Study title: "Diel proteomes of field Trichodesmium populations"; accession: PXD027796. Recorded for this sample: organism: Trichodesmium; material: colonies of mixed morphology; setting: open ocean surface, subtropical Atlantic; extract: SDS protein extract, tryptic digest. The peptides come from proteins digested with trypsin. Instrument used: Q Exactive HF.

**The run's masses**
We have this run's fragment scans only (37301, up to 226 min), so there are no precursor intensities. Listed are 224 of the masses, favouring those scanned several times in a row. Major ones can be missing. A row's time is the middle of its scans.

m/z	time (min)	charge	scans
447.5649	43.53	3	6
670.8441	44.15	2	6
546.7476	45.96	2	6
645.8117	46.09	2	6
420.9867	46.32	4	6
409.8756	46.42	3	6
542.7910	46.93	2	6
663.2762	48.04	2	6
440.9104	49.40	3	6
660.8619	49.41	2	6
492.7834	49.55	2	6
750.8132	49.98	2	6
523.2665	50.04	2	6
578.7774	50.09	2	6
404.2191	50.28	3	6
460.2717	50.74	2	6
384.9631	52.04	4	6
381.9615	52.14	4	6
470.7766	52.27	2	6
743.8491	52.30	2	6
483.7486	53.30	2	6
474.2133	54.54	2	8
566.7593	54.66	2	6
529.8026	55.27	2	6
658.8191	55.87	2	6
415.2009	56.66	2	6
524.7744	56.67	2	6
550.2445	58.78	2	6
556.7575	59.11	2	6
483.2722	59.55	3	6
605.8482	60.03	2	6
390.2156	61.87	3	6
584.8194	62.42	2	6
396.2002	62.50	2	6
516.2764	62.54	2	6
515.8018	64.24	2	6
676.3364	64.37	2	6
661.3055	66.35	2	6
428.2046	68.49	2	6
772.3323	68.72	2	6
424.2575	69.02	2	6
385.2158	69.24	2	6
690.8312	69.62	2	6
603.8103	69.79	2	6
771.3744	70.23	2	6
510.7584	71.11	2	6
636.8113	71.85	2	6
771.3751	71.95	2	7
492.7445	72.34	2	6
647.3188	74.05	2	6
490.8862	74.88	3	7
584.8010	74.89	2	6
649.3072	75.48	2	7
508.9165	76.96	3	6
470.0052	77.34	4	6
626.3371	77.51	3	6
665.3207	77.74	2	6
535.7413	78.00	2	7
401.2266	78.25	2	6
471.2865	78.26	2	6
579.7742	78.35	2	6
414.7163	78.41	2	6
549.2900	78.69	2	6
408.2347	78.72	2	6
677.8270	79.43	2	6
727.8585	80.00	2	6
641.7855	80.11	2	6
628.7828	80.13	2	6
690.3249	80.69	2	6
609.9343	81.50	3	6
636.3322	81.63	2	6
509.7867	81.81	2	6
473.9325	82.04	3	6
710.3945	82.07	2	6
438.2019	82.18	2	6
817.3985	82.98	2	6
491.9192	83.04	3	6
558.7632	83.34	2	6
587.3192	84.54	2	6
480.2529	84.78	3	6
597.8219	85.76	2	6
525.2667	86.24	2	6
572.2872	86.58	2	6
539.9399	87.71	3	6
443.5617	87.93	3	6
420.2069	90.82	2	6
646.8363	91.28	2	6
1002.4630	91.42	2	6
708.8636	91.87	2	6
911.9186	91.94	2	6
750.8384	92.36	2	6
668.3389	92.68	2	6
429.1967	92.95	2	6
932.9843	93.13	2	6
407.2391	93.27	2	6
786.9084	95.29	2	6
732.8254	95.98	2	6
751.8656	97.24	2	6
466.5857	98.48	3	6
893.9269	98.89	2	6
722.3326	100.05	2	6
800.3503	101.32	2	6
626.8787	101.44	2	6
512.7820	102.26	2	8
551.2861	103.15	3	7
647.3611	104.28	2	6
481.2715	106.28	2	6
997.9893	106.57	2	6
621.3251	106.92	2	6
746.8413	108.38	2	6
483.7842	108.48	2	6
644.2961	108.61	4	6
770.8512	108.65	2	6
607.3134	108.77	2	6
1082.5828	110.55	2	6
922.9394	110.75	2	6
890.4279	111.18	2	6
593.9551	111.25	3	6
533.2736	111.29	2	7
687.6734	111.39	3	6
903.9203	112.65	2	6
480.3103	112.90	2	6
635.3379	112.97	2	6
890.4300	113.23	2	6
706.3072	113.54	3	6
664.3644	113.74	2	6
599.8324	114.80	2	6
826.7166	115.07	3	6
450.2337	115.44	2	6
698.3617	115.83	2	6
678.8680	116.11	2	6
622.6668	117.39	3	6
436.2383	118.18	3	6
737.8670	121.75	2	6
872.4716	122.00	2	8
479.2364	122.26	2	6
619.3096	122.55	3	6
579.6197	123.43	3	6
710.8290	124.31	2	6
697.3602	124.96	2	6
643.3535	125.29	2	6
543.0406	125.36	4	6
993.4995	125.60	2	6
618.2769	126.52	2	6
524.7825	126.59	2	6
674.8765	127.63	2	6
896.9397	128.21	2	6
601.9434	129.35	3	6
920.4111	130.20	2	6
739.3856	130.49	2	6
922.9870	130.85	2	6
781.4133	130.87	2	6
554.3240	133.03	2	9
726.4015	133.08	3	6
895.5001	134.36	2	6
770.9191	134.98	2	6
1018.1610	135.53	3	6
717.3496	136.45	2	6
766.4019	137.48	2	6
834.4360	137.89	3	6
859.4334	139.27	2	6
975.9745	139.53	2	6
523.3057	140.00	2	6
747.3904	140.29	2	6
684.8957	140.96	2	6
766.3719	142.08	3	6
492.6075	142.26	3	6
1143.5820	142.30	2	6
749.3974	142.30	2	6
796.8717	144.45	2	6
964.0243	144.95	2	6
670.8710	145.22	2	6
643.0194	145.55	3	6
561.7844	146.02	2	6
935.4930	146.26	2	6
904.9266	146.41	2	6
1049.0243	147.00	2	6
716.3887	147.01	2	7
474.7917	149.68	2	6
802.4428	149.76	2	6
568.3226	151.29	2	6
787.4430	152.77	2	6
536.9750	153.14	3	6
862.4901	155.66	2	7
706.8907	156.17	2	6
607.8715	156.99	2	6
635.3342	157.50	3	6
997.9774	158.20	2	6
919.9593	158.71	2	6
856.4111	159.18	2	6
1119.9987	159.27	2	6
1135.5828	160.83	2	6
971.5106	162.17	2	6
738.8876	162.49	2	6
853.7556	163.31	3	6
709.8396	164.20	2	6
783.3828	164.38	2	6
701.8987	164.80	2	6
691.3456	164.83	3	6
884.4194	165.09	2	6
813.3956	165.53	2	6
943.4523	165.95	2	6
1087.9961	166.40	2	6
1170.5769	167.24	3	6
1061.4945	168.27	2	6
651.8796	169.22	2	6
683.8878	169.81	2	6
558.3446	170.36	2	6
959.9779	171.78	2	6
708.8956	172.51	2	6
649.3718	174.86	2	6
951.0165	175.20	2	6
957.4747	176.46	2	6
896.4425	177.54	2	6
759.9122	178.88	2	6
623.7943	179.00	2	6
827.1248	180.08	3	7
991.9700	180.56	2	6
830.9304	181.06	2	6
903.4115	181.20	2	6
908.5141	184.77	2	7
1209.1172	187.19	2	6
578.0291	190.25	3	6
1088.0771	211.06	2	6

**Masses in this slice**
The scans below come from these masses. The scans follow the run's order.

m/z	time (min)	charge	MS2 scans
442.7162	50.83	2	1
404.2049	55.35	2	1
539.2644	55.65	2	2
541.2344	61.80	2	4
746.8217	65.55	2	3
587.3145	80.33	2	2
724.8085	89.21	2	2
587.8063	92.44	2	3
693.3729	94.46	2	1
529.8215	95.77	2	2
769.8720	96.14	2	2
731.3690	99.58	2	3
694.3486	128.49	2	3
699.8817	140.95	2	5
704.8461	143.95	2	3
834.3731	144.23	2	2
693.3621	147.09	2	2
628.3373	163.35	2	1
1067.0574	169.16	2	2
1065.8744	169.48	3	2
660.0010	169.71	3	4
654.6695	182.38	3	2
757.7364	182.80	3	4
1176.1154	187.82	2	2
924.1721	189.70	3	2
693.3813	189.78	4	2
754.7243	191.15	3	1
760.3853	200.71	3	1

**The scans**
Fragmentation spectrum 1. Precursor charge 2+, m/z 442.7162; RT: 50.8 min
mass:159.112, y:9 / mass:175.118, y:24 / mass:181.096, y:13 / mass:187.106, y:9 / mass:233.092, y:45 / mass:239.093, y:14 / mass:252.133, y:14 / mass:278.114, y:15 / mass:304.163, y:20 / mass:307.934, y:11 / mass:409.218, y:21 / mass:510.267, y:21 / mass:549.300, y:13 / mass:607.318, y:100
First choice: YNPTAYR, probability 0.75; or other, probability 0.25
Annotation: 175.118 y1, 278.114 b2, 304.163 y5^2, 409.218 y3, 510.267 y4, 607.318 y5

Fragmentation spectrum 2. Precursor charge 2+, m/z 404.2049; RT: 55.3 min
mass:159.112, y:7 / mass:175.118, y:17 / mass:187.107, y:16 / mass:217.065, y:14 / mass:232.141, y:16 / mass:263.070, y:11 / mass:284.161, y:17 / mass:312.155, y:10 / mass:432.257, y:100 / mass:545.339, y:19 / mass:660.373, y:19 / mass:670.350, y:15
First choice: M[+15.9949]DISIGR, probability 0.99
Annotation: 175.118 y1, 232.141 y2, 263.070 b2, 312.155 b3-CH4SO, 432.257 y4, 545.339 y5, 660.373 y6

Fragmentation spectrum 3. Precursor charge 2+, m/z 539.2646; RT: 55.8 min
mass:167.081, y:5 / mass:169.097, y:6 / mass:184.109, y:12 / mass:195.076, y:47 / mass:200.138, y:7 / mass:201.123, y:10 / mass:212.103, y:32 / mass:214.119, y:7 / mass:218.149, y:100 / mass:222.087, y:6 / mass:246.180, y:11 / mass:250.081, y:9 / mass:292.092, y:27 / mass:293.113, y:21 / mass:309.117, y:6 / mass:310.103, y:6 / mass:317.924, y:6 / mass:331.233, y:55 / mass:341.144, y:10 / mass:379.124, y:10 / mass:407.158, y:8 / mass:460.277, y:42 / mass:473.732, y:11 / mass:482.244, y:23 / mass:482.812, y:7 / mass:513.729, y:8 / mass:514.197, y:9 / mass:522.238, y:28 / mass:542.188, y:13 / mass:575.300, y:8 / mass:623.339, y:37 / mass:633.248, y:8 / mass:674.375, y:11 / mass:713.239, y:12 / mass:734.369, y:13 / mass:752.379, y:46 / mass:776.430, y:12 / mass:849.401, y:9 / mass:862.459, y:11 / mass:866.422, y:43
First choice: no confident match

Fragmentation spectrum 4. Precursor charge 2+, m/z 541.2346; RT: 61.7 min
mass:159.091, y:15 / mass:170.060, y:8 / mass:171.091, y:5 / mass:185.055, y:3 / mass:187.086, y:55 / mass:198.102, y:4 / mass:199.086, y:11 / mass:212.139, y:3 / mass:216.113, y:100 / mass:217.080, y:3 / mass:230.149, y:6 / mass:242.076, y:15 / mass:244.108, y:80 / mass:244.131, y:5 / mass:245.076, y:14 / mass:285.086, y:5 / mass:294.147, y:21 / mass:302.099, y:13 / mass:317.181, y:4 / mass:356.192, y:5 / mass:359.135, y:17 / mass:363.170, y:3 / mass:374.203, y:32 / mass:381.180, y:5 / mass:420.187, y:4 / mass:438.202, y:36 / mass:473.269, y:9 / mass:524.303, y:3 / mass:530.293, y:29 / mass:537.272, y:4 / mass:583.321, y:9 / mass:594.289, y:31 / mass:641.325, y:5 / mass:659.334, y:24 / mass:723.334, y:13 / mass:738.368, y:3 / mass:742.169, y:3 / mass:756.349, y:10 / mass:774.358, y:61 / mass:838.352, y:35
First choice: GWDEGVGSM[+15.9949]K, probability 0.99
Annotation: 159.091 imm(W), 216.113 a2, 217.080 internal-DE-CO, 230.149 y2-CH4SO, 244.108 b2, 244.131 internal-VGS, 245.076 internal-DE, 294.147 y2, 302.099 internal-DEG, 317.181 y3-CH4SO, 359.135 b3, 363.170 y3-H2O, 374.203 y4-CH4SO, 381.180 y3, 420.187 y4-H2O, 438.202 y4, 473.269 y5-CH4SO, 530.293 y6-CH4SO, 537.272 y5, 594.289 y6, 659.334 y7-CH4SO, 723.334 y7, 774.358 y8-CH4SO, 838.352 y8

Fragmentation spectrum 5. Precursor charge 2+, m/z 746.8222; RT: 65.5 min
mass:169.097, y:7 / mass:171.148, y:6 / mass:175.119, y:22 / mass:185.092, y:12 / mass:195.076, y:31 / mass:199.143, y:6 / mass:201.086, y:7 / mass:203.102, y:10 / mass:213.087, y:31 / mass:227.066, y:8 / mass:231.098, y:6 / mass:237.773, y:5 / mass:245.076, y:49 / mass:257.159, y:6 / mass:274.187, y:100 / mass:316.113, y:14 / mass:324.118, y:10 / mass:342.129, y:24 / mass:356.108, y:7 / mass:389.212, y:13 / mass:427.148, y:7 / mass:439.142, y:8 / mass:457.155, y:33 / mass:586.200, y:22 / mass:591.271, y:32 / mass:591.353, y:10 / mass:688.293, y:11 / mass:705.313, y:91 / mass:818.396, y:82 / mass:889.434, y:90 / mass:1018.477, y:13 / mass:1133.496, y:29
First choice: ETEDEALNSDDVR, probability 0.99
Annotation: 175.119 y1, 201.086 internal-EA, 203.102 a2, 213.087 b2-H2O, 227.066 internal-ED-H2O, 231.098 b2, 245.076 internal-ED, 257.159 y2-NH3, 274.187 y2, 316.113 internal-DEA, 342.129 b3-H2O, 389.212 y3, 457.155 b4-H2O, 586.200 b5-H2O, 591.271 y5, 688.293 y6-NH3, 705.313 y6, 818.396 y7, 889.434 y8, 1018.477 y9, 1133.496 y10

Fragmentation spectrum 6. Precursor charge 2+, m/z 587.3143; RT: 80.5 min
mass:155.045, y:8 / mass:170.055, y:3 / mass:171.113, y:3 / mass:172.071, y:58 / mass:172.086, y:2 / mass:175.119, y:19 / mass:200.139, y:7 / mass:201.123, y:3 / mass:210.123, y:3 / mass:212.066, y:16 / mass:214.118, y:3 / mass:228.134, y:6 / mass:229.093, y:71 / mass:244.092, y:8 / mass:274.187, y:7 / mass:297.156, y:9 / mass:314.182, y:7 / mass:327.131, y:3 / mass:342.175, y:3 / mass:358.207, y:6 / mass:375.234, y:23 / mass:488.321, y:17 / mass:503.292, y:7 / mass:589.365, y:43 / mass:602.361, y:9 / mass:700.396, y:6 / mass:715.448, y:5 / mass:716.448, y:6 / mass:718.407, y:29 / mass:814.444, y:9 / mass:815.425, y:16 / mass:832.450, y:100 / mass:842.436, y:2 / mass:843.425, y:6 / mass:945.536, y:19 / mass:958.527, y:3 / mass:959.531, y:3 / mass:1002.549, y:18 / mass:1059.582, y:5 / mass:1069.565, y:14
First choice: NGGINETITVR, probability 0.99
Annotation: 155.045 b2-NH3, 171.113 internal-GI, 172.071 b2, 175.119 y1, 200.139 internal-IN-CO, 201.123 internal-TV, 212.066 b3-NH3, 228.134 internal-IN, 229.093 b3, 244.092 internal-NE, 274.187 y2, 314.182 a4, 342.175 b4, 358.207 y3-NH3, 375.234 y3, 488.321 y4, 589.365 y5, 700.396 y6-H2O, 718.407 y6, 814.444 y7-H2O, 815.425 y7-NH3, 832.450 y7, 945.536 y8, 1002.549 y9, 1059.582 y10

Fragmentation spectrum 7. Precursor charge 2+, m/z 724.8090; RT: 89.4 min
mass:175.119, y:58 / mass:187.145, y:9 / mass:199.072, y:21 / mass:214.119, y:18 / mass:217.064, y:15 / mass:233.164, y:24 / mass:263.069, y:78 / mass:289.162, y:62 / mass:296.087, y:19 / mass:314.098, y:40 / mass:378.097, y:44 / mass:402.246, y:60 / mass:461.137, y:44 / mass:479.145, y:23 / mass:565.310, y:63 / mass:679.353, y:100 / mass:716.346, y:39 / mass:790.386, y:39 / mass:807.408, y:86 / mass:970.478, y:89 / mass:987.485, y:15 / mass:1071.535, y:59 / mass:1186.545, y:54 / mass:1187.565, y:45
First choice: M[+15.9949]DDNYQTYLNR, probability 0.95
Annotation: 175.119 y1, 199.072 b2-CH4SO, 263.069 b2, 289.162 y2, 314.098 b3-CH4SO, 378.097 b3, 402.246 y3, 565.310 y4, 1186.545 y9

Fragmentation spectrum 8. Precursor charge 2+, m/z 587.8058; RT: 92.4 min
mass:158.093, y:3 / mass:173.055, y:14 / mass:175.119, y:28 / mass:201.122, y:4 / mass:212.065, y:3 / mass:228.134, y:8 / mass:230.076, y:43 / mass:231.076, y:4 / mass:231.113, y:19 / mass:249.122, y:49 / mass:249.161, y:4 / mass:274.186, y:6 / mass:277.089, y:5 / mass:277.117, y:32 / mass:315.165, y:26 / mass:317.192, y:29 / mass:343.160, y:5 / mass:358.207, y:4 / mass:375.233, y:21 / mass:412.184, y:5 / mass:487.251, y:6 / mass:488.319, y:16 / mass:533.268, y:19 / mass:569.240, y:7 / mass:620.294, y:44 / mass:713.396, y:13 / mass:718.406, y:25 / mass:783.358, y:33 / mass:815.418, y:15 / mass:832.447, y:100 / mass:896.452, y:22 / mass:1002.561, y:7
Relative to scan 6, this peptide measures about 0.98 Da heavier. Recurring here: that scan's y1, y2, y3, y4, y6, y7 and y9. Shifted by that mass: that scan's b2 to 173.055, b3 to 230.076, b4 to 343.160.
First choice: N[+0.9840]GGINETITVR, probability 0.98
Annotation: 158.093 y1-NH3, 173.055 b2, 175.119 y1, 201.122 internal-TV, 212.065 b3-H2O, 228.134 internal-IN, 230.076 b3, 274.186 y2, 315.165 a4, 343.160 b4, 358.207 y3-NH3, 375.233 y3, 488.319 y4, 718.406 y6, 783.358 b8-NH3, 815.418 y7-NH3, 832.447 y7, 1002.561 y9

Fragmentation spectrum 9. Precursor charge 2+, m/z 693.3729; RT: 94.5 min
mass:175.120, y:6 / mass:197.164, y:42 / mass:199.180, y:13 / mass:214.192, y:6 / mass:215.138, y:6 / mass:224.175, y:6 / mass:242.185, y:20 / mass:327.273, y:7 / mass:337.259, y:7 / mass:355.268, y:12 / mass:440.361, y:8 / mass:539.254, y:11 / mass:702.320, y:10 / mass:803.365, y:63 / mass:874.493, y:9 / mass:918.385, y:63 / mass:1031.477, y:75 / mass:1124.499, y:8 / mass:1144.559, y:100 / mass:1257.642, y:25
First choice: KIIIDTYGGYSR, probability 0.99
Annotation: 175.120 y1, 214.192 a2, 224.175 b2-H2O, 242.185 b2, 327.273 a3, 337.259 b3-H2O, 355.268 b3, 539.254 y5, 702.320 y6, 803.365 y7, 918.385 y8, 1031.477 y9, 1144.559 y10, 1257.642 y11

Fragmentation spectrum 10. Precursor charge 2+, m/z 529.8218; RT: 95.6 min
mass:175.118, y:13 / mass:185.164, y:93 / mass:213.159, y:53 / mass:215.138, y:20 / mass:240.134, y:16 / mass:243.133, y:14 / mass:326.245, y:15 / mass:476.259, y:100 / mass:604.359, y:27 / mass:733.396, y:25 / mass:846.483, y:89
First choice: LVIEKPFGR, probability 0.80; or VIIEKPFGR, probability 0.20
Annotation, taking the likeliest candidate: 175.118 y1, 185.164 a2, 213.159 b2, 215.138 internal-IE-CO, 243.133 internal-IE, 326.245 b3, 476.259 y4, 604.359 y5, 733.396 y6, 846.483 y7

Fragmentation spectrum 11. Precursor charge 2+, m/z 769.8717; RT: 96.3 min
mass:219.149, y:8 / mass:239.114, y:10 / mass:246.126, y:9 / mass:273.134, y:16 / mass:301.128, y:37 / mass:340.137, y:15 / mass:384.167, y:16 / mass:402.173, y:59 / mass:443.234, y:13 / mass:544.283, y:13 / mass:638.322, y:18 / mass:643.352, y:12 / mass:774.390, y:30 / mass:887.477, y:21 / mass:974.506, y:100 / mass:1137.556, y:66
First choice: YTHYSLMVTGPNR, probability 0.99
Annotation: 239.114 internal-TH, 273.134 internal-HY-CO, 301.128 internal-HY, 384.167 b3-H2O, 402.173 b3, 443.234 y4, 544.283 y5, 643.352 y6, 774.390 y7, 887.477 y8, 974.506 y9, 1137.556 y10

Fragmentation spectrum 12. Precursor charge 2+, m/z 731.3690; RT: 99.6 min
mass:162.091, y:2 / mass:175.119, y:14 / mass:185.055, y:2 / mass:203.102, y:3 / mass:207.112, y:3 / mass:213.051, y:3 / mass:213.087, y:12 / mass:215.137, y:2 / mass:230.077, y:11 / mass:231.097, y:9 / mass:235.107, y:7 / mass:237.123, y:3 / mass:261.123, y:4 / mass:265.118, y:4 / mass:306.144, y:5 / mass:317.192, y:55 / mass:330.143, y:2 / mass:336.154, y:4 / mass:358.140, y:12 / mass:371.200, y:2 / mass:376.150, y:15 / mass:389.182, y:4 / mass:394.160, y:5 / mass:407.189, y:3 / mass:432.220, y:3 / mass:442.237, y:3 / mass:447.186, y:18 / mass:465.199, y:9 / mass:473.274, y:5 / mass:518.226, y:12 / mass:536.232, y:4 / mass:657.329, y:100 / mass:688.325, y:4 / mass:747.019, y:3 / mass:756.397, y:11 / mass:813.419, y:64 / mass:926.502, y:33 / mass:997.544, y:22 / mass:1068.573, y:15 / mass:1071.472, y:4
First choice: ETYAALGVPAGN[+0.9840]AAR, probability 0.98
Annotation: 175.119 y1, 203.102 a2, 207.112 internal-YA-CO, 213.087 b2-H2O, 231.097 b2, 235.107 internal-YA, 237.123 internal-TY-CO, 265.118 internal-TY, 306.144 internal-YAA, 317.192 y3, 336.154 internal-TYA, 376.150 b3-H2O, 394.160 b3, 407.189 internal-TYAA, 432.220 y4, 447.186 b4-H2O, 465.199 b4, 518.226 b5-H2O, 536.232 b5, 657.329 y7, 688.325 b7-H2O, 756.397 y8, 813.419 y9, 926.502 y10, 997.544 y11, 1068.573 y12

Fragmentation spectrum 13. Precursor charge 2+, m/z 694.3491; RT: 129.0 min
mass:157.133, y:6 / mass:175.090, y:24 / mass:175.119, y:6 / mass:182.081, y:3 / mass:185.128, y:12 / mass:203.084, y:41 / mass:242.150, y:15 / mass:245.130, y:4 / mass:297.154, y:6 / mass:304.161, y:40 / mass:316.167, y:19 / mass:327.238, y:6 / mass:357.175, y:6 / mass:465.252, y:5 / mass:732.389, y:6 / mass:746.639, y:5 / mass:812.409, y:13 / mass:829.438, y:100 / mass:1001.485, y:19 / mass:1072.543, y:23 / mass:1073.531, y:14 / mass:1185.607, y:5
First choice: AMLAGDPSILDER, probability 0.99
Annotation: 157.133 internal-LA-CO, 175.090 a2, 175.119 y1, 185.128 internal-LA, 203.084 b2, 242.150 internal-LAG, 245.130 internal-ML, 304.161 y2, 316.167 b3, 357.175 internal-LAGD, 732.389 y6, 812.409 y7-NH3, 829.438 y7, 1001.485 y9, 1185.607 y11

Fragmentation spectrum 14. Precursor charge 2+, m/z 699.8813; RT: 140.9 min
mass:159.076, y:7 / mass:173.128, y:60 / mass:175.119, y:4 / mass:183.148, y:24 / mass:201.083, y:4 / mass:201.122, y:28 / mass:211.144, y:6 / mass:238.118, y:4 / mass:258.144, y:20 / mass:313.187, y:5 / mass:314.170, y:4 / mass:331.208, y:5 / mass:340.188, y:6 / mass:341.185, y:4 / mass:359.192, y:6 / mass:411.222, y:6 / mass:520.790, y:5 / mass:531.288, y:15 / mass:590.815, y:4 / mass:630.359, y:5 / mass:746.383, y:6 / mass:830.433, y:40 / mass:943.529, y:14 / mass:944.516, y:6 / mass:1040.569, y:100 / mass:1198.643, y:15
First choice: SLGTPIEAVAEGVR, probability 0.99
Annotation: 159.076 internal-GT, 173.128 a2, 175.119 y1, 183.148 internal-PI-CO, 201.122 b2, 211.144 internal-PI, 258.144 b3, 314.170 internal-IEA, 331.208 y3, 340.188 internal-PIE, 341.185 b4-H2O, 359.192 b4, 411.222 internal-PIEA, 520.790 y10^2, 531.288 y5, 590.815 y12-H2O^2, 630.359 y6, 830.433 y8, 943.529 y9, 1040.569 y10, 1198.643 y12

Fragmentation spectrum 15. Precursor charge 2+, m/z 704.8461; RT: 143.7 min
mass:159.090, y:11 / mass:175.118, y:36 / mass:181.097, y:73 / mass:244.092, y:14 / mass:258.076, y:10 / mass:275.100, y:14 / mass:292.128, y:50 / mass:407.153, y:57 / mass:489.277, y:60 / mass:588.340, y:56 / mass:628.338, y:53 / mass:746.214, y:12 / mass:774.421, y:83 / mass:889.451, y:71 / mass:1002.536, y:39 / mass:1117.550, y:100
First choice: YQDLN[+0.9840]WVTNVR, probability 0.99
Annotation: 159.090 imm(W), 175.118 y1, 244.092 internal-QD, 275.100 b2-NH3, 292.128 b2, 407.153 b3, 489.277 y4, 588.340 y5, 774.421 y6, 889.451 y7, 1002.536 y8, 1117.550 y9

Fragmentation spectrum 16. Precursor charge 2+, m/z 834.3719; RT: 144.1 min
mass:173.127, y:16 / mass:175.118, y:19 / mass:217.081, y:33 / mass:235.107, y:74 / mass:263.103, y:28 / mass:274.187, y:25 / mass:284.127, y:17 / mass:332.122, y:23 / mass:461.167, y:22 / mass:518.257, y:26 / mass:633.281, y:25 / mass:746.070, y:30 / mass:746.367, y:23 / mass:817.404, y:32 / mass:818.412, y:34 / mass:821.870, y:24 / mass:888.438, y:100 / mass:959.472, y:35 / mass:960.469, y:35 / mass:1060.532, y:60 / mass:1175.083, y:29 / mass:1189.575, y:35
First choice: DFSEETAAAIDDEVR, probability 0.99
Annotation: 175.118 y1, 217.081 internal-SE, 235.107 a2, 263.103 b2, 274.187 y2, 332.122 b3-H2O, 461.167 b4-H2O, 518.257 y4, 633.281 y5, 746.367 y6, 817.404 y7, 888.438 y8, 959.472 y9, 960.469 y9 isotope, 1060.532 y10, 1189.575 y11

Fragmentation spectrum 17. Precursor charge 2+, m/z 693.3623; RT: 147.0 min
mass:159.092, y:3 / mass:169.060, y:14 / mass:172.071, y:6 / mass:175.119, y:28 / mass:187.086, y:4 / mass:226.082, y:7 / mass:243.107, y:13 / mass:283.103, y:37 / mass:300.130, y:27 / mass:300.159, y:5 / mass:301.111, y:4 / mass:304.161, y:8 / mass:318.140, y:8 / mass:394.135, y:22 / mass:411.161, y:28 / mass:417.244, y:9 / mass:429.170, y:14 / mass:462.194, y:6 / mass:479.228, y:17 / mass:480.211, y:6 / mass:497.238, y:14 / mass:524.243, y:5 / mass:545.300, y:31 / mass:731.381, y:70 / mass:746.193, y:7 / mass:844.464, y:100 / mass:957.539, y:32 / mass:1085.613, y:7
First choice: EGNQILWQLER, probability 0.99
Annotation: 159.092 imm(W), 169.060 b2-H2O, 172.071 internal-GN, 175.119 y1, 243.107 internal-NQ, 283.103 b3-H2O, 300.130 internal-GNQ, 301.111 b3, 304.161 y2, 411.161 b4-H2O, 417.244 y3, 429.170 b4, 524.243 b5-H2O, 545.300 y4, 731.381 y5, 844.464 y6, 957.539 y7, 1085.613 y8

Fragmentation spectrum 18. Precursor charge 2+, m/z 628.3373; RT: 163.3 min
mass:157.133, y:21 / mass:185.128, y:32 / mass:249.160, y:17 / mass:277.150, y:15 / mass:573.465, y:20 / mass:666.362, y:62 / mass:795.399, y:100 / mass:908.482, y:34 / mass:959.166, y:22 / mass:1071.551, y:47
First choice: LAYLETVFGSR, probability 0.90
Annotation: 157.133 a2, 185.128 b2, 666.362 y6, 795.399 y7, 908.482 y8, 1071.551 y9

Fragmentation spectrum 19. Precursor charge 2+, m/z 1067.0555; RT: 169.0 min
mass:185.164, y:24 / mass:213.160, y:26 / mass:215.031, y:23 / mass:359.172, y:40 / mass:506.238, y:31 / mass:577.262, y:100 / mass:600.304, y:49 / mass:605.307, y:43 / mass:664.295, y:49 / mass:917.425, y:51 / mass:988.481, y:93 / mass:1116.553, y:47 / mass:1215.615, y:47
First choice: VLTPGGFFVVQAGPVSPGEM[+15.9949]K, probability 0.90
Annotation: 185.164 a2, 213.160 b2, 359.172 internal-PGGF, 506.238 internal-PGGFF, 577.262 y5, 605.307 internal-PGGFFV, 664.295 y6, 917.425 y9, 988.481 y10, 1116.553 y11, 1215.615 y12

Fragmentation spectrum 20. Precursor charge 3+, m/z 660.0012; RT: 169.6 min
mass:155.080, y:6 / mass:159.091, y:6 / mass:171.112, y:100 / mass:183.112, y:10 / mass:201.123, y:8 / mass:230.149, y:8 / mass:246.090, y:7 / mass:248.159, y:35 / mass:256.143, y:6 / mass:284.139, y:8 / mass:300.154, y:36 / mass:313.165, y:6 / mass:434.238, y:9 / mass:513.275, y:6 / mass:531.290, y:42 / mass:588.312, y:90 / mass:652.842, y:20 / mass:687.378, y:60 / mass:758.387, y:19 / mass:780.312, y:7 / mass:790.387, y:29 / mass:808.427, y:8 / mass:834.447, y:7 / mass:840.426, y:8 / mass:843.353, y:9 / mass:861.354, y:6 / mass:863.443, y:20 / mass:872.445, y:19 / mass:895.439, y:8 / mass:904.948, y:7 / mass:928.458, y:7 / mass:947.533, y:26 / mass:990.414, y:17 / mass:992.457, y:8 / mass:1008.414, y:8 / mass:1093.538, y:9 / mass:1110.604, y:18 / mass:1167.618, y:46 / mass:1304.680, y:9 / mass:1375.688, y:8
First choice: GLEVGM[+15.9949]AHGYFIVGPWTK, probability 0.99
Annotation: 155.080 internal-GP, 159.091 imm(W), 171.112 b2, 230.149 y2-H2O, 248.159 y2, 256.143 internal-PW-CO, 284.139 internal-PW, 300.154 b3, 434.238 y3, 513.275 y4-H2O, 531.290 y4, 588.312 y5, 652.842 y11^2, 687.378 y6, 758.387 y14-CH4SO^2, 790.387 y14^2, 895.439 y16-H2O^2, 947.533 y8, 1110.604 y9, 1167.618 y10, 1304.680 y11

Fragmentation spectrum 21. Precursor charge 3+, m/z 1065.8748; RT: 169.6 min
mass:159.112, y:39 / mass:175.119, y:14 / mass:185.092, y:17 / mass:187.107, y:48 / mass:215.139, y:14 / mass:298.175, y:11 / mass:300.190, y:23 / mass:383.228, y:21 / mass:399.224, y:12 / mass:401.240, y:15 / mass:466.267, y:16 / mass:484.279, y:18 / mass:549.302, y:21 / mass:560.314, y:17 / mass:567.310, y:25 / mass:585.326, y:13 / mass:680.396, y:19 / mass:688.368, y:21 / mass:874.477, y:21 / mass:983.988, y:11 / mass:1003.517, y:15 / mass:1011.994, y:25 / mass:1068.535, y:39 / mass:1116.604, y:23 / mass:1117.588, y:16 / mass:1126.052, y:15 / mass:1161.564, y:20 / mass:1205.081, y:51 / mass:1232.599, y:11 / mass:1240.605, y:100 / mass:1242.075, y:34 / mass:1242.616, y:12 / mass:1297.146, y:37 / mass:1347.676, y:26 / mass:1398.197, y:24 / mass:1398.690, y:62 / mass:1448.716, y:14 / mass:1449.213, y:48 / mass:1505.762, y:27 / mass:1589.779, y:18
First choice: SVLTTTIASADLGGRYPSSSDLESVQGSLQR, probability 0.99
Annotation: 159.112 a2, 175.119 y1, 185.092 internal-PS, 187.107 b2, 215.139 internal-LT, 300.190 b3, 383.228 b4-H2O, 401.240 b4, 484.279 b5-H2O, 560.314 y5, 585.326 b6-H2O, 688.368 y6, 874.477 b9, 1003.517 y9, 1011.994 y19^2, 1068.535 y20^2, 1116.604 y10, 1126.052 y21^2, 1161.564 b23^2, 1205.081 b24^2, 1240.605 y24^2, 1297.146 y25^2, 1347.676 y26^2, 1398.197 y27^2, 1398.690 y27^2 isotope, 1448.716 y28^2, 1589.779 y15

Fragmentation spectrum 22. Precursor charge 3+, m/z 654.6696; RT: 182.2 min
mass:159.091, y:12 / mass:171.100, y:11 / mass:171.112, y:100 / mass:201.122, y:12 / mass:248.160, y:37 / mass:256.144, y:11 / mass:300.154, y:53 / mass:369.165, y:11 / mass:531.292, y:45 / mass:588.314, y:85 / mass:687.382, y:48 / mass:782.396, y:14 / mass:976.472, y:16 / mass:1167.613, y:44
Relative to scan 20, the neutral mass is about 15.99 Da lighter. The peaks in common include that scan's b2, b3, y2, y4, y5, y6 and y10. Shifted by that mass, divided by the ion's charge: scan 20's y14^2 to 782.396.
First choice: GLEVGMAHGYFIVGPWTK, probability 0.90
Annotation: 159.091 imm(W), 171.112 b2, 248.160 y2, 300.154 b3, 531.292 y4, 588.314 y5, 687.382 y6, 782.396 y14^2, 1167.613 y10

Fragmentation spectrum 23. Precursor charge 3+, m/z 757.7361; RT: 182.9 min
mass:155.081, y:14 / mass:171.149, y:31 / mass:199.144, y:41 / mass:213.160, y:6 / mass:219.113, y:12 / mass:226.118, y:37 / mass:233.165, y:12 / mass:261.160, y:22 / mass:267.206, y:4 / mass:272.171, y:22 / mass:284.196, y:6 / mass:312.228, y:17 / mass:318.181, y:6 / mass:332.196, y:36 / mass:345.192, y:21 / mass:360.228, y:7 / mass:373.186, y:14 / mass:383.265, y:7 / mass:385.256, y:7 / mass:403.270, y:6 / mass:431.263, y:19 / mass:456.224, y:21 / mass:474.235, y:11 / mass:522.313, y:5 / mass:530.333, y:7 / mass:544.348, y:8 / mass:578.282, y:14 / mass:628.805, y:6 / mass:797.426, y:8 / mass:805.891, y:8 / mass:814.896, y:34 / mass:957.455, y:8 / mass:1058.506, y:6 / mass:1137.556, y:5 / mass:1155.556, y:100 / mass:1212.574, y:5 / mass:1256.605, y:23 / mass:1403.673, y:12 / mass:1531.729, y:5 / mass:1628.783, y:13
First choice: VVLFALPGAFTPTC[+57.0215]SSTHLPR, probability 0.99
Annotation: 155.081 internal-PG, 171.149 a2, 199.144 b2, 213.160 internal-VL, 219.113 internal-FA, 226.118 internal-PGA, 233.165 internal-LF-CO, 261.160 internal-LF, 272.171 y2, 312.228 b3, 332.196 internal-LFA, 360.228 internal-VLF, 373.186 internal-PGAF, 385.256 y3, 431.263 internal-VLFA, 474.235 internal-PGAFT, 522.313 y4, 530.333 b5, 578.282 y10^2, 628.805 y11^2, 797.426 y7, 805.891 y15-H2O^2, 814.896 y15^2, 957.455 y8, 1058.506 y9, 1137.556 y10-H2O, 1155.556 y10, 1256.605 y11, 1403.673 y12, 1531.729 y14, 1628.783 y15

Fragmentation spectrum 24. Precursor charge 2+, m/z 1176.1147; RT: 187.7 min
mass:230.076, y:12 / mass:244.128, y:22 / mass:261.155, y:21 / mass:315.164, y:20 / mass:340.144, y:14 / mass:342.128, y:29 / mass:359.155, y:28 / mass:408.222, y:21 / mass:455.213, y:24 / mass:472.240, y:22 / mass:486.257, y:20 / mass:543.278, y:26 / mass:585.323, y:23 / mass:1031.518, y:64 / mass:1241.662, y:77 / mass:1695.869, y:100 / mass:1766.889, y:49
First choice: LLDSGVAPEDIPLPHEFLFNK, probability 0.90
Annotation: 244.128 y2-NH3, 261.155 y2, 315.164 internal-SGVA, 342.128 internal-PED, 359.155 internal-DSGV, 408.222 y3, 455.213 internal-PEDI, 486.257 b5, 585.323 b6, 1031.518 y8, 1241.662 y10, 1695.869 y14, 1766.889 y15

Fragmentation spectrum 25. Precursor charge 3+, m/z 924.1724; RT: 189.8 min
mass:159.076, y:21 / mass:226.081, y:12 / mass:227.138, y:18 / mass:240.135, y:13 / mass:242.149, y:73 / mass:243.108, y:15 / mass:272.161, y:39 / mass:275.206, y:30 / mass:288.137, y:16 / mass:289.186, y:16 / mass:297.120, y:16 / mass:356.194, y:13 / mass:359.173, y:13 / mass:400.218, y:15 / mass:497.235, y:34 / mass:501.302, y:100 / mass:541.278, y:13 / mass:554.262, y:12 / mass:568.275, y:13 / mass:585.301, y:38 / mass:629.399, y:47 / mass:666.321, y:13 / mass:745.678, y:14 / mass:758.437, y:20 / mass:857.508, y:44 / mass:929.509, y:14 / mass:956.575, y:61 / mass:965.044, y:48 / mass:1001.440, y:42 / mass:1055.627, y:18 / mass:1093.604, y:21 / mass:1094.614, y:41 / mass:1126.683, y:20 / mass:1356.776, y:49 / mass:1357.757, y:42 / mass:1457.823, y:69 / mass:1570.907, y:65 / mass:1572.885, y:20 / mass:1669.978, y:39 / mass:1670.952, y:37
First choice: SALQNAGSIAGMVLTTEAVVVEKPEKK, probability 0.99
Annotation: 159.076 b2, 242.149 y4-H2O^2, 243.108 internal-QN, 272.161 b3, 275.206 y2, 288.137 internal-GMV, 356.194 internal-LQN, 359.173 internal-AGMV, 400.218 b4, 497.235 b5-NH3, 501.302 y4, 568.275 b6-NH3, 585.301 b6, 629.399 y5, 758.437 y6, 857.508 y7, 929.509 y17^2, 956.575 y8, 965.044 y18^2, 1093.604 y21^2, 1126.683 y10, 1356.776 y12, 1457.823 y13, 1570.907 y14, 1669.978 y15

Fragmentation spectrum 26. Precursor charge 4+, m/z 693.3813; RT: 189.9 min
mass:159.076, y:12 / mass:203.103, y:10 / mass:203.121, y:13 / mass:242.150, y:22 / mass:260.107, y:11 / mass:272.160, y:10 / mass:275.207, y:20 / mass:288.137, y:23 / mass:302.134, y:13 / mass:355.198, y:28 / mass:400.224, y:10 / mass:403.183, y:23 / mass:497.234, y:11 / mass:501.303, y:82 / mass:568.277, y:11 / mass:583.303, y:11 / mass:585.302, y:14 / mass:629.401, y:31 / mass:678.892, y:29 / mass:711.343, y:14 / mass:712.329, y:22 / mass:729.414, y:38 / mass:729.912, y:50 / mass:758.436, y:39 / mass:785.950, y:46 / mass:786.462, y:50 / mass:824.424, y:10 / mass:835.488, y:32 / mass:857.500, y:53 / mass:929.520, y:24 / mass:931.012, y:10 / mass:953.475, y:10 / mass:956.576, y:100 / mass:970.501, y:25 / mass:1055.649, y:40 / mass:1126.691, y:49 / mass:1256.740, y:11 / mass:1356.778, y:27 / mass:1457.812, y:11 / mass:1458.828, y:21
The same neutral mass as scan 25, at another charge and at about the same time. Recurring here: that scan's y5, y6, y7, y8, y10, y12, y13 and y17^2.
First choice: SALQNAGSIAGMVLTTEAVVVEKPEKK, probability 0.99
Annotation: 159.076 b2, 203.103 internal-TT, 242.150 y4-H2O^2, 260.107 internal-AGM, 272.160 b3, 275.207 y2, 288.137 internal-GMV, 302.134 internal-TEA, 355.198 internal-EKP, 400.224 b4, 403.183 internal-TTEA, 497.234 b5-NH3, 501.303 y4, 568.277 b6-NH3, 585.302 b6, 629.401 y5, 678.892 y12^2, 711.343 b8-H2O, 712.329 b8-NH3, 729.414 y13^2, 729.912 y13^2 isotope, 758.436 y6, 785.950 y14^2, 824.424 b9-H2O, 835.488 y15^2, 857.500 y7, 929.520 y17^2, 953.475 b11-NH3, 956.576 y8, 970.501 b11, 1055.649 y9, 1126.691 y10, 1356.778 y12, 1457.812 y13

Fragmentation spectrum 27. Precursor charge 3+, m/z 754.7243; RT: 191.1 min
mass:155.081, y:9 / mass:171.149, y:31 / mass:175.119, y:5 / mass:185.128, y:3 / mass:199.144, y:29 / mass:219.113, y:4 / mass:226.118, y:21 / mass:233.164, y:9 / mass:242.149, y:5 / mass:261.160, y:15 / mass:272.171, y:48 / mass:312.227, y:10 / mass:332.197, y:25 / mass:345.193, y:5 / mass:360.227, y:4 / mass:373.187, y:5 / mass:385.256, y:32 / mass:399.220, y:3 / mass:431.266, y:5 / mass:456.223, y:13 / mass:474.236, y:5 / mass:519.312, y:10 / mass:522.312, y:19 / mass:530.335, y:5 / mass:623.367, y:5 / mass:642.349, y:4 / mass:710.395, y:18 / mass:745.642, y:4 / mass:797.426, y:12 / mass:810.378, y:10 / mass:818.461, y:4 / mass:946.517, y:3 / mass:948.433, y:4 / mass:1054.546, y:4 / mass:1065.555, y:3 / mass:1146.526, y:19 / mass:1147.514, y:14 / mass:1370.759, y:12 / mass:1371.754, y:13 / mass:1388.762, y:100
Relative to scan 23, this peptide measures about 9.04 Da lighter. Recurring here: that scan's b2, b3, b5, y2, y3, y4 and y7. Shifted by that mass, divided by the ion's charge: scan 23's y8 to 948.433, y10 to 1146.526, y15^2 to 810.378.
First choice: VVLFALPGAFTPTC[+47.9847]SSTHLPR, probability 0.90
Annotation: 155.081 internal-PG, 171.149 a2, 175.119 y1, 185.128 internal-AL, 199.144 b2, 219.113 internal-FA, 226.118 internal-PGA, 233.164 internal-LF-CO, 261.160 internal-LF, 272.171 y2, 312.227 b3, 332.197 internal-LFA, 360.227 internal-VLF, 373.187 internal-PGAF, 385.256 y3, 399.220 y7^2, 431.266 internal-VLFA, 474.236 internal-PGAFT, 522.312 y4, 530.335 b5, 623.367 y5, 710.395 y6, 797.426 y7, 810.378 y15^2, 948.433 y8, 1146.526 y10

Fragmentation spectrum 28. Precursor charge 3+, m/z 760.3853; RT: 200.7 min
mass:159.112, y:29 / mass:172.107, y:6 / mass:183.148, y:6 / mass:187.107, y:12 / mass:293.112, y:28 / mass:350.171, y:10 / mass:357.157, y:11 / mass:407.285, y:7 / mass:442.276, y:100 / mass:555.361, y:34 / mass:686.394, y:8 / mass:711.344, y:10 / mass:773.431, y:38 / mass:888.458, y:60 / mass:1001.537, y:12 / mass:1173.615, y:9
First choice: SVYEPMQTGITAIDSMIPIGR, probability 0.90
Annotation: 159.112 a2, 187.107 b2, 293.112 internal-YE, 350.171 b3, 357.157 internal-PMQ, 442.276 y4, 555.361 y5, 686.394 y6, 773.431 y7, 888.458 y8, 1001.537 y9, 1173.615 y11

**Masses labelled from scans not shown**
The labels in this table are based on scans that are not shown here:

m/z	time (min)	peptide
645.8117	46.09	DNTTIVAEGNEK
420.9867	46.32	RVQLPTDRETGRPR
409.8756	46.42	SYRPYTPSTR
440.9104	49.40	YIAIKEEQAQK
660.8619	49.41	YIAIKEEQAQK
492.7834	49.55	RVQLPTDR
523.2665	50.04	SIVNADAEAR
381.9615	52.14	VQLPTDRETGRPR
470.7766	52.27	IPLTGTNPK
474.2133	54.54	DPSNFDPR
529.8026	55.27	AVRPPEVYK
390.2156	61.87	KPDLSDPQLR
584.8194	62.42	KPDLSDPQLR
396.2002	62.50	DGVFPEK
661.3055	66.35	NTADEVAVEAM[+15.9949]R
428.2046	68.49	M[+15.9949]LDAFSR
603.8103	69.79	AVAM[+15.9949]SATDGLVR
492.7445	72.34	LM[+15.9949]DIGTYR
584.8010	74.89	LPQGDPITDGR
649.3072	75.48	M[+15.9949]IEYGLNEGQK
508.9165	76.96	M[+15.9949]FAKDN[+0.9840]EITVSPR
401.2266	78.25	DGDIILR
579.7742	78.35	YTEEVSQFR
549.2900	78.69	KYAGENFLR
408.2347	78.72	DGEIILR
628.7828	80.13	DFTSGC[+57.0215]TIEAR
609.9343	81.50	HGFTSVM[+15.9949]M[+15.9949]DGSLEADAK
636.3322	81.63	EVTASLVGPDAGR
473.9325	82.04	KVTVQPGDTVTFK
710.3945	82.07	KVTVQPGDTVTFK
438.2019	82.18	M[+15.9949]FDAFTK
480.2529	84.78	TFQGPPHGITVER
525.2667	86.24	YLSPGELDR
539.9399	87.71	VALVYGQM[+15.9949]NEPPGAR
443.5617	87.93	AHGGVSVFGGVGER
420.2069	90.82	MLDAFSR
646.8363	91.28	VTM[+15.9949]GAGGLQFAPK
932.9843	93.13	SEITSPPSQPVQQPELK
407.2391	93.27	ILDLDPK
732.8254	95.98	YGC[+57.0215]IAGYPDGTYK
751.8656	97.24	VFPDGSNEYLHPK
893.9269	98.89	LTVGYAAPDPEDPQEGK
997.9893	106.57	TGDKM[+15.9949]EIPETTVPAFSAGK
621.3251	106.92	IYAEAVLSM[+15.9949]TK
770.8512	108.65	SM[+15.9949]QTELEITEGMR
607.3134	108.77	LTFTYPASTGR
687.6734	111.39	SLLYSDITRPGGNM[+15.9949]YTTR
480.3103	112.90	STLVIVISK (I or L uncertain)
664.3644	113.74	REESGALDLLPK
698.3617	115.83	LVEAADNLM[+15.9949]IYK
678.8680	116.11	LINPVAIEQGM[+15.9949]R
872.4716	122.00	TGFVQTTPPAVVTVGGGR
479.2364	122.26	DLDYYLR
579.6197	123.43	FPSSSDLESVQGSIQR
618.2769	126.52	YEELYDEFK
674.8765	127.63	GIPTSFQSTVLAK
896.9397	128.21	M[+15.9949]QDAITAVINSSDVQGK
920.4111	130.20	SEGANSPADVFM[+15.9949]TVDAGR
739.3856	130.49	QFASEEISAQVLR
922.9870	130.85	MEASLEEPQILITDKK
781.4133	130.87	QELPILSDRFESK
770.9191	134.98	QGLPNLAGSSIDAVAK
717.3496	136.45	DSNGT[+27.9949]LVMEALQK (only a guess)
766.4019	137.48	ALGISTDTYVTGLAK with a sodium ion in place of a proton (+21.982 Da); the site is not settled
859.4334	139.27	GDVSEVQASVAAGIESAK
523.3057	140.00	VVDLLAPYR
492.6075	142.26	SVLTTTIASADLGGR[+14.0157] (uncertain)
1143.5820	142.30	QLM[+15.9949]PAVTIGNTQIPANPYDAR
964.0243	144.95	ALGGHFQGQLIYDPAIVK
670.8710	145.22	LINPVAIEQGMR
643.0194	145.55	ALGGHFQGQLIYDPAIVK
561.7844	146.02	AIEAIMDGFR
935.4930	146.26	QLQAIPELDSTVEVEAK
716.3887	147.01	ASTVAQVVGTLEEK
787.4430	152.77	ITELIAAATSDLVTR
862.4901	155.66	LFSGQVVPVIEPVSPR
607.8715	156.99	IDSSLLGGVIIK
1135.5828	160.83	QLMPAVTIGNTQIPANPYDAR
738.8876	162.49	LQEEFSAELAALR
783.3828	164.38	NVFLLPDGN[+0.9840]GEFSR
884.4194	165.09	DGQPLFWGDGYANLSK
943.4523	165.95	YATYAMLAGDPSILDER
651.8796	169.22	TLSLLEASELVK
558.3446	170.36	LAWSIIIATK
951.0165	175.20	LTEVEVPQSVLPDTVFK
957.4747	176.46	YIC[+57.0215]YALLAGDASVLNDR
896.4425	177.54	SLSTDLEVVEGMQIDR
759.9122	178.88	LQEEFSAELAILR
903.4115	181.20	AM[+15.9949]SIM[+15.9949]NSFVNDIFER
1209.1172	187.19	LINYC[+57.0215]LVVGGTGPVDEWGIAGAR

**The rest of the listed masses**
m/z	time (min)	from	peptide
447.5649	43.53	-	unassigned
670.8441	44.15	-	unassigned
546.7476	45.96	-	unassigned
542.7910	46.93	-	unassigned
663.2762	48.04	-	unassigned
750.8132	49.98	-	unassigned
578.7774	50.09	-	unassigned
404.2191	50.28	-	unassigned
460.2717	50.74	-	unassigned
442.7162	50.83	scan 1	YNPTAYR (uncertain)
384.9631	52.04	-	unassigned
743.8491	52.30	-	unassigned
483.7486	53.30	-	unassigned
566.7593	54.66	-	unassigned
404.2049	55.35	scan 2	M[+15.9949]DISIGR
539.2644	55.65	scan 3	unassigned
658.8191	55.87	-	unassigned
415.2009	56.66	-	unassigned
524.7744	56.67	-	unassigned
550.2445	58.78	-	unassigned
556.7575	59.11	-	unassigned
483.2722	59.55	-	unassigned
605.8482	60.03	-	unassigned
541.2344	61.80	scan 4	GWDEGVGSM[+15.9949]K
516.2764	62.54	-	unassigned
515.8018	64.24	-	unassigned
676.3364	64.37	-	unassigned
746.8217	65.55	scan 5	ETEDEALNSDDVR
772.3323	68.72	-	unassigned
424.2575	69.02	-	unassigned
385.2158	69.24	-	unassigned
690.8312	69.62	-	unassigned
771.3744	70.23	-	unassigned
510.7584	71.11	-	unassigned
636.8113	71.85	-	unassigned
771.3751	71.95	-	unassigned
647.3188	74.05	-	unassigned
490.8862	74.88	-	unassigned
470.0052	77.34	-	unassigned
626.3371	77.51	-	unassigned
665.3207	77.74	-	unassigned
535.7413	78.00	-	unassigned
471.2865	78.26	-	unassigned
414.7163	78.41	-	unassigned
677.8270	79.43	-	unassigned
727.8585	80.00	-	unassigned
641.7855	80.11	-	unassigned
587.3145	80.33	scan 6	NGGINETITVR
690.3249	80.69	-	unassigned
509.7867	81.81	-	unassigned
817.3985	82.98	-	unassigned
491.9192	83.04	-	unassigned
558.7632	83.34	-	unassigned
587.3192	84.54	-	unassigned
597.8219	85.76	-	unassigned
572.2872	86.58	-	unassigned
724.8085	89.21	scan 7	M[+15.9949]DDNYQTYLNR
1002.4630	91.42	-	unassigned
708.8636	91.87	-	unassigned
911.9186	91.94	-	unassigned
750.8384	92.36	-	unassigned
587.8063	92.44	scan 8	N[+0.9840]GGINETITVR
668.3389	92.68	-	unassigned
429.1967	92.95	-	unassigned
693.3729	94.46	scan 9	KIIIDTYGGYSR
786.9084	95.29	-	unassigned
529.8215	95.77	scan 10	LVIEKPFGR (uncertain)
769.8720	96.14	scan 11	YTHYSLMVTGPNR
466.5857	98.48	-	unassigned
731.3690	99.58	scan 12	ETYAALGVPAGN[+0.9840]AAR
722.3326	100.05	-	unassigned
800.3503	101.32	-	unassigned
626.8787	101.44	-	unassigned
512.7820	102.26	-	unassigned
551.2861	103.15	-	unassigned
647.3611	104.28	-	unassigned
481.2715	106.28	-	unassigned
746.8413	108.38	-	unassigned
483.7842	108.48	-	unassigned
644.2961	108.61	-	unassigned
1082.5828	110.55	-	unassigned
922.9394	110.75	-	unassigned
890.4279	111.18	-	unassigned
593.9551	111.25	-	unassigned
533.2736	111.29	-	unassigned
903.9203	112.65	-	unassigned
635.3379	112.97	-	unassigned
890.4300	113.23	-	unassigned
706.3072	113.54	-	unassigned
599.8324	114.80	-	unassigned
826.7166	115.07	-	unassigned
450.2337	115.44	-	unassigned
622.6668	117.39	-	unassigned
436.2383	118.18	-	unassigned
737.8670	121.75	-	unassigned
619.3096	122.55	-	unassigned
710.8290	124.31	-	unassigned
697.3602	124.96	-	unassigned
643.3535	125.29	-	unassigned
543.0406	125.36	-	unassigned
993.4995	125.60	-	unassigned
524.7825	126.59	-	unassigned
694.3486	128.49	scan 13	AMLAGDPSILDER
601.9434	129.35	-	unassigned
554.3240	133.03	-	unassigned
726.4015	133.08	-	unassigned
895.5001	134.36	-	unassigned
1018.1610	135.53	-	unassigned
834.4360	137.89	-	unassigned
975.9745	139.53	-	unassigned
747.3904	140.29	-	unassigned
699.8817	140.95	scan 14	SLGTPIEAVAEGVR
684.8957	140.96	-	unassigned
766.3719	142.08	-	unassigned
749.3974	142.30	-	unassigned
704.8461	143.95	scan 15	YQDLN[+0.9840]WVTNVR
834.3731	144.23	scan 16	DFSEETAAAIDDEVR
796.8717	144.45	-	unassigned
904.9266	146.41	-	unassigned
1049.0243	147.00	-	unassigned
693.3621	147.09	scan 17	EGNQILWQLER
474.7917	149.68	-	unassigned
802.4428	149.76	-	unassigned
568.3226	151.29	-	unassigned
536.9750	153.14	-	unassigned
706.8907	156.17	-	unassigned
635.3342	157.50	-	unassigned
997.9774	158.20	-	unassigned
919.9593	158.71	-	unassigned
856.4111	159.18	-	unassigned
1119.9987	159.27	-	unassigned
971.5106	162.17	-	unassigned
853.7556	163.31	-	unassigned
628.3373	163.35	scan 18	LAYLETVFGSR
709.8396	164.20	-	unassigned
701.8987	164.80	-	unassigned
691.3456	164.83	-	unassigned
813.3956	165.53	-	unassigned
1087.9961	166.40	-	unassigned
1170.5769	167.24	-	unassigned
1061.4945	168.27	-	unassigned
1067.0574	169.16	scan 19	VLTPGGFFVVQAGPVSPGEM[+15.9949]K
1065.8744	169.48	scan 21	SVLTTTIASADLGGRYPSSSDLESVQGSLQR
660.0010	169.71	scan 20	GLEVGM[+15.9949]AHGYFIVGPWTK
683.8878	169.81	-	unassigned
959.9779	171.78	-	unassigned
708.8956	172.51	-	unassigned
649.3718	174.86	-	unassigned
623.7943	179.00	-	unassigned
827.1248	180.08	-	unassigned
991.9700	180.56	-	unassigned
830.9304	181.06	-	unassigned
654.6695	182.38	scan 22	GLEVGMAHGYFIVGPWTK
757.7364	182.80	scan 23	VVLFALPGAFTPTC[+57.0215]SSTHLPR
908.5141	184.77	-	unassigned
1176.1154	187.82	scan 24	LLDSGVAPEDIPLPHEFLFNK
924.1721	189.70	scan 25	SALQNAGSIAGMVLTTEAVVVEKPEKK
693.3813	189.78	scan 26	SALQNAGSIAGMVLTTEAVVVEKPEKK
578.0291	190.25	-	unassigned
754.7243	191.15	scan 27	VVLFALPGAFTPTC[+47.9847]SSTHLPR
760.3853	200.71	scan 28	SVYEPMQTGITAIDSMIPIGR
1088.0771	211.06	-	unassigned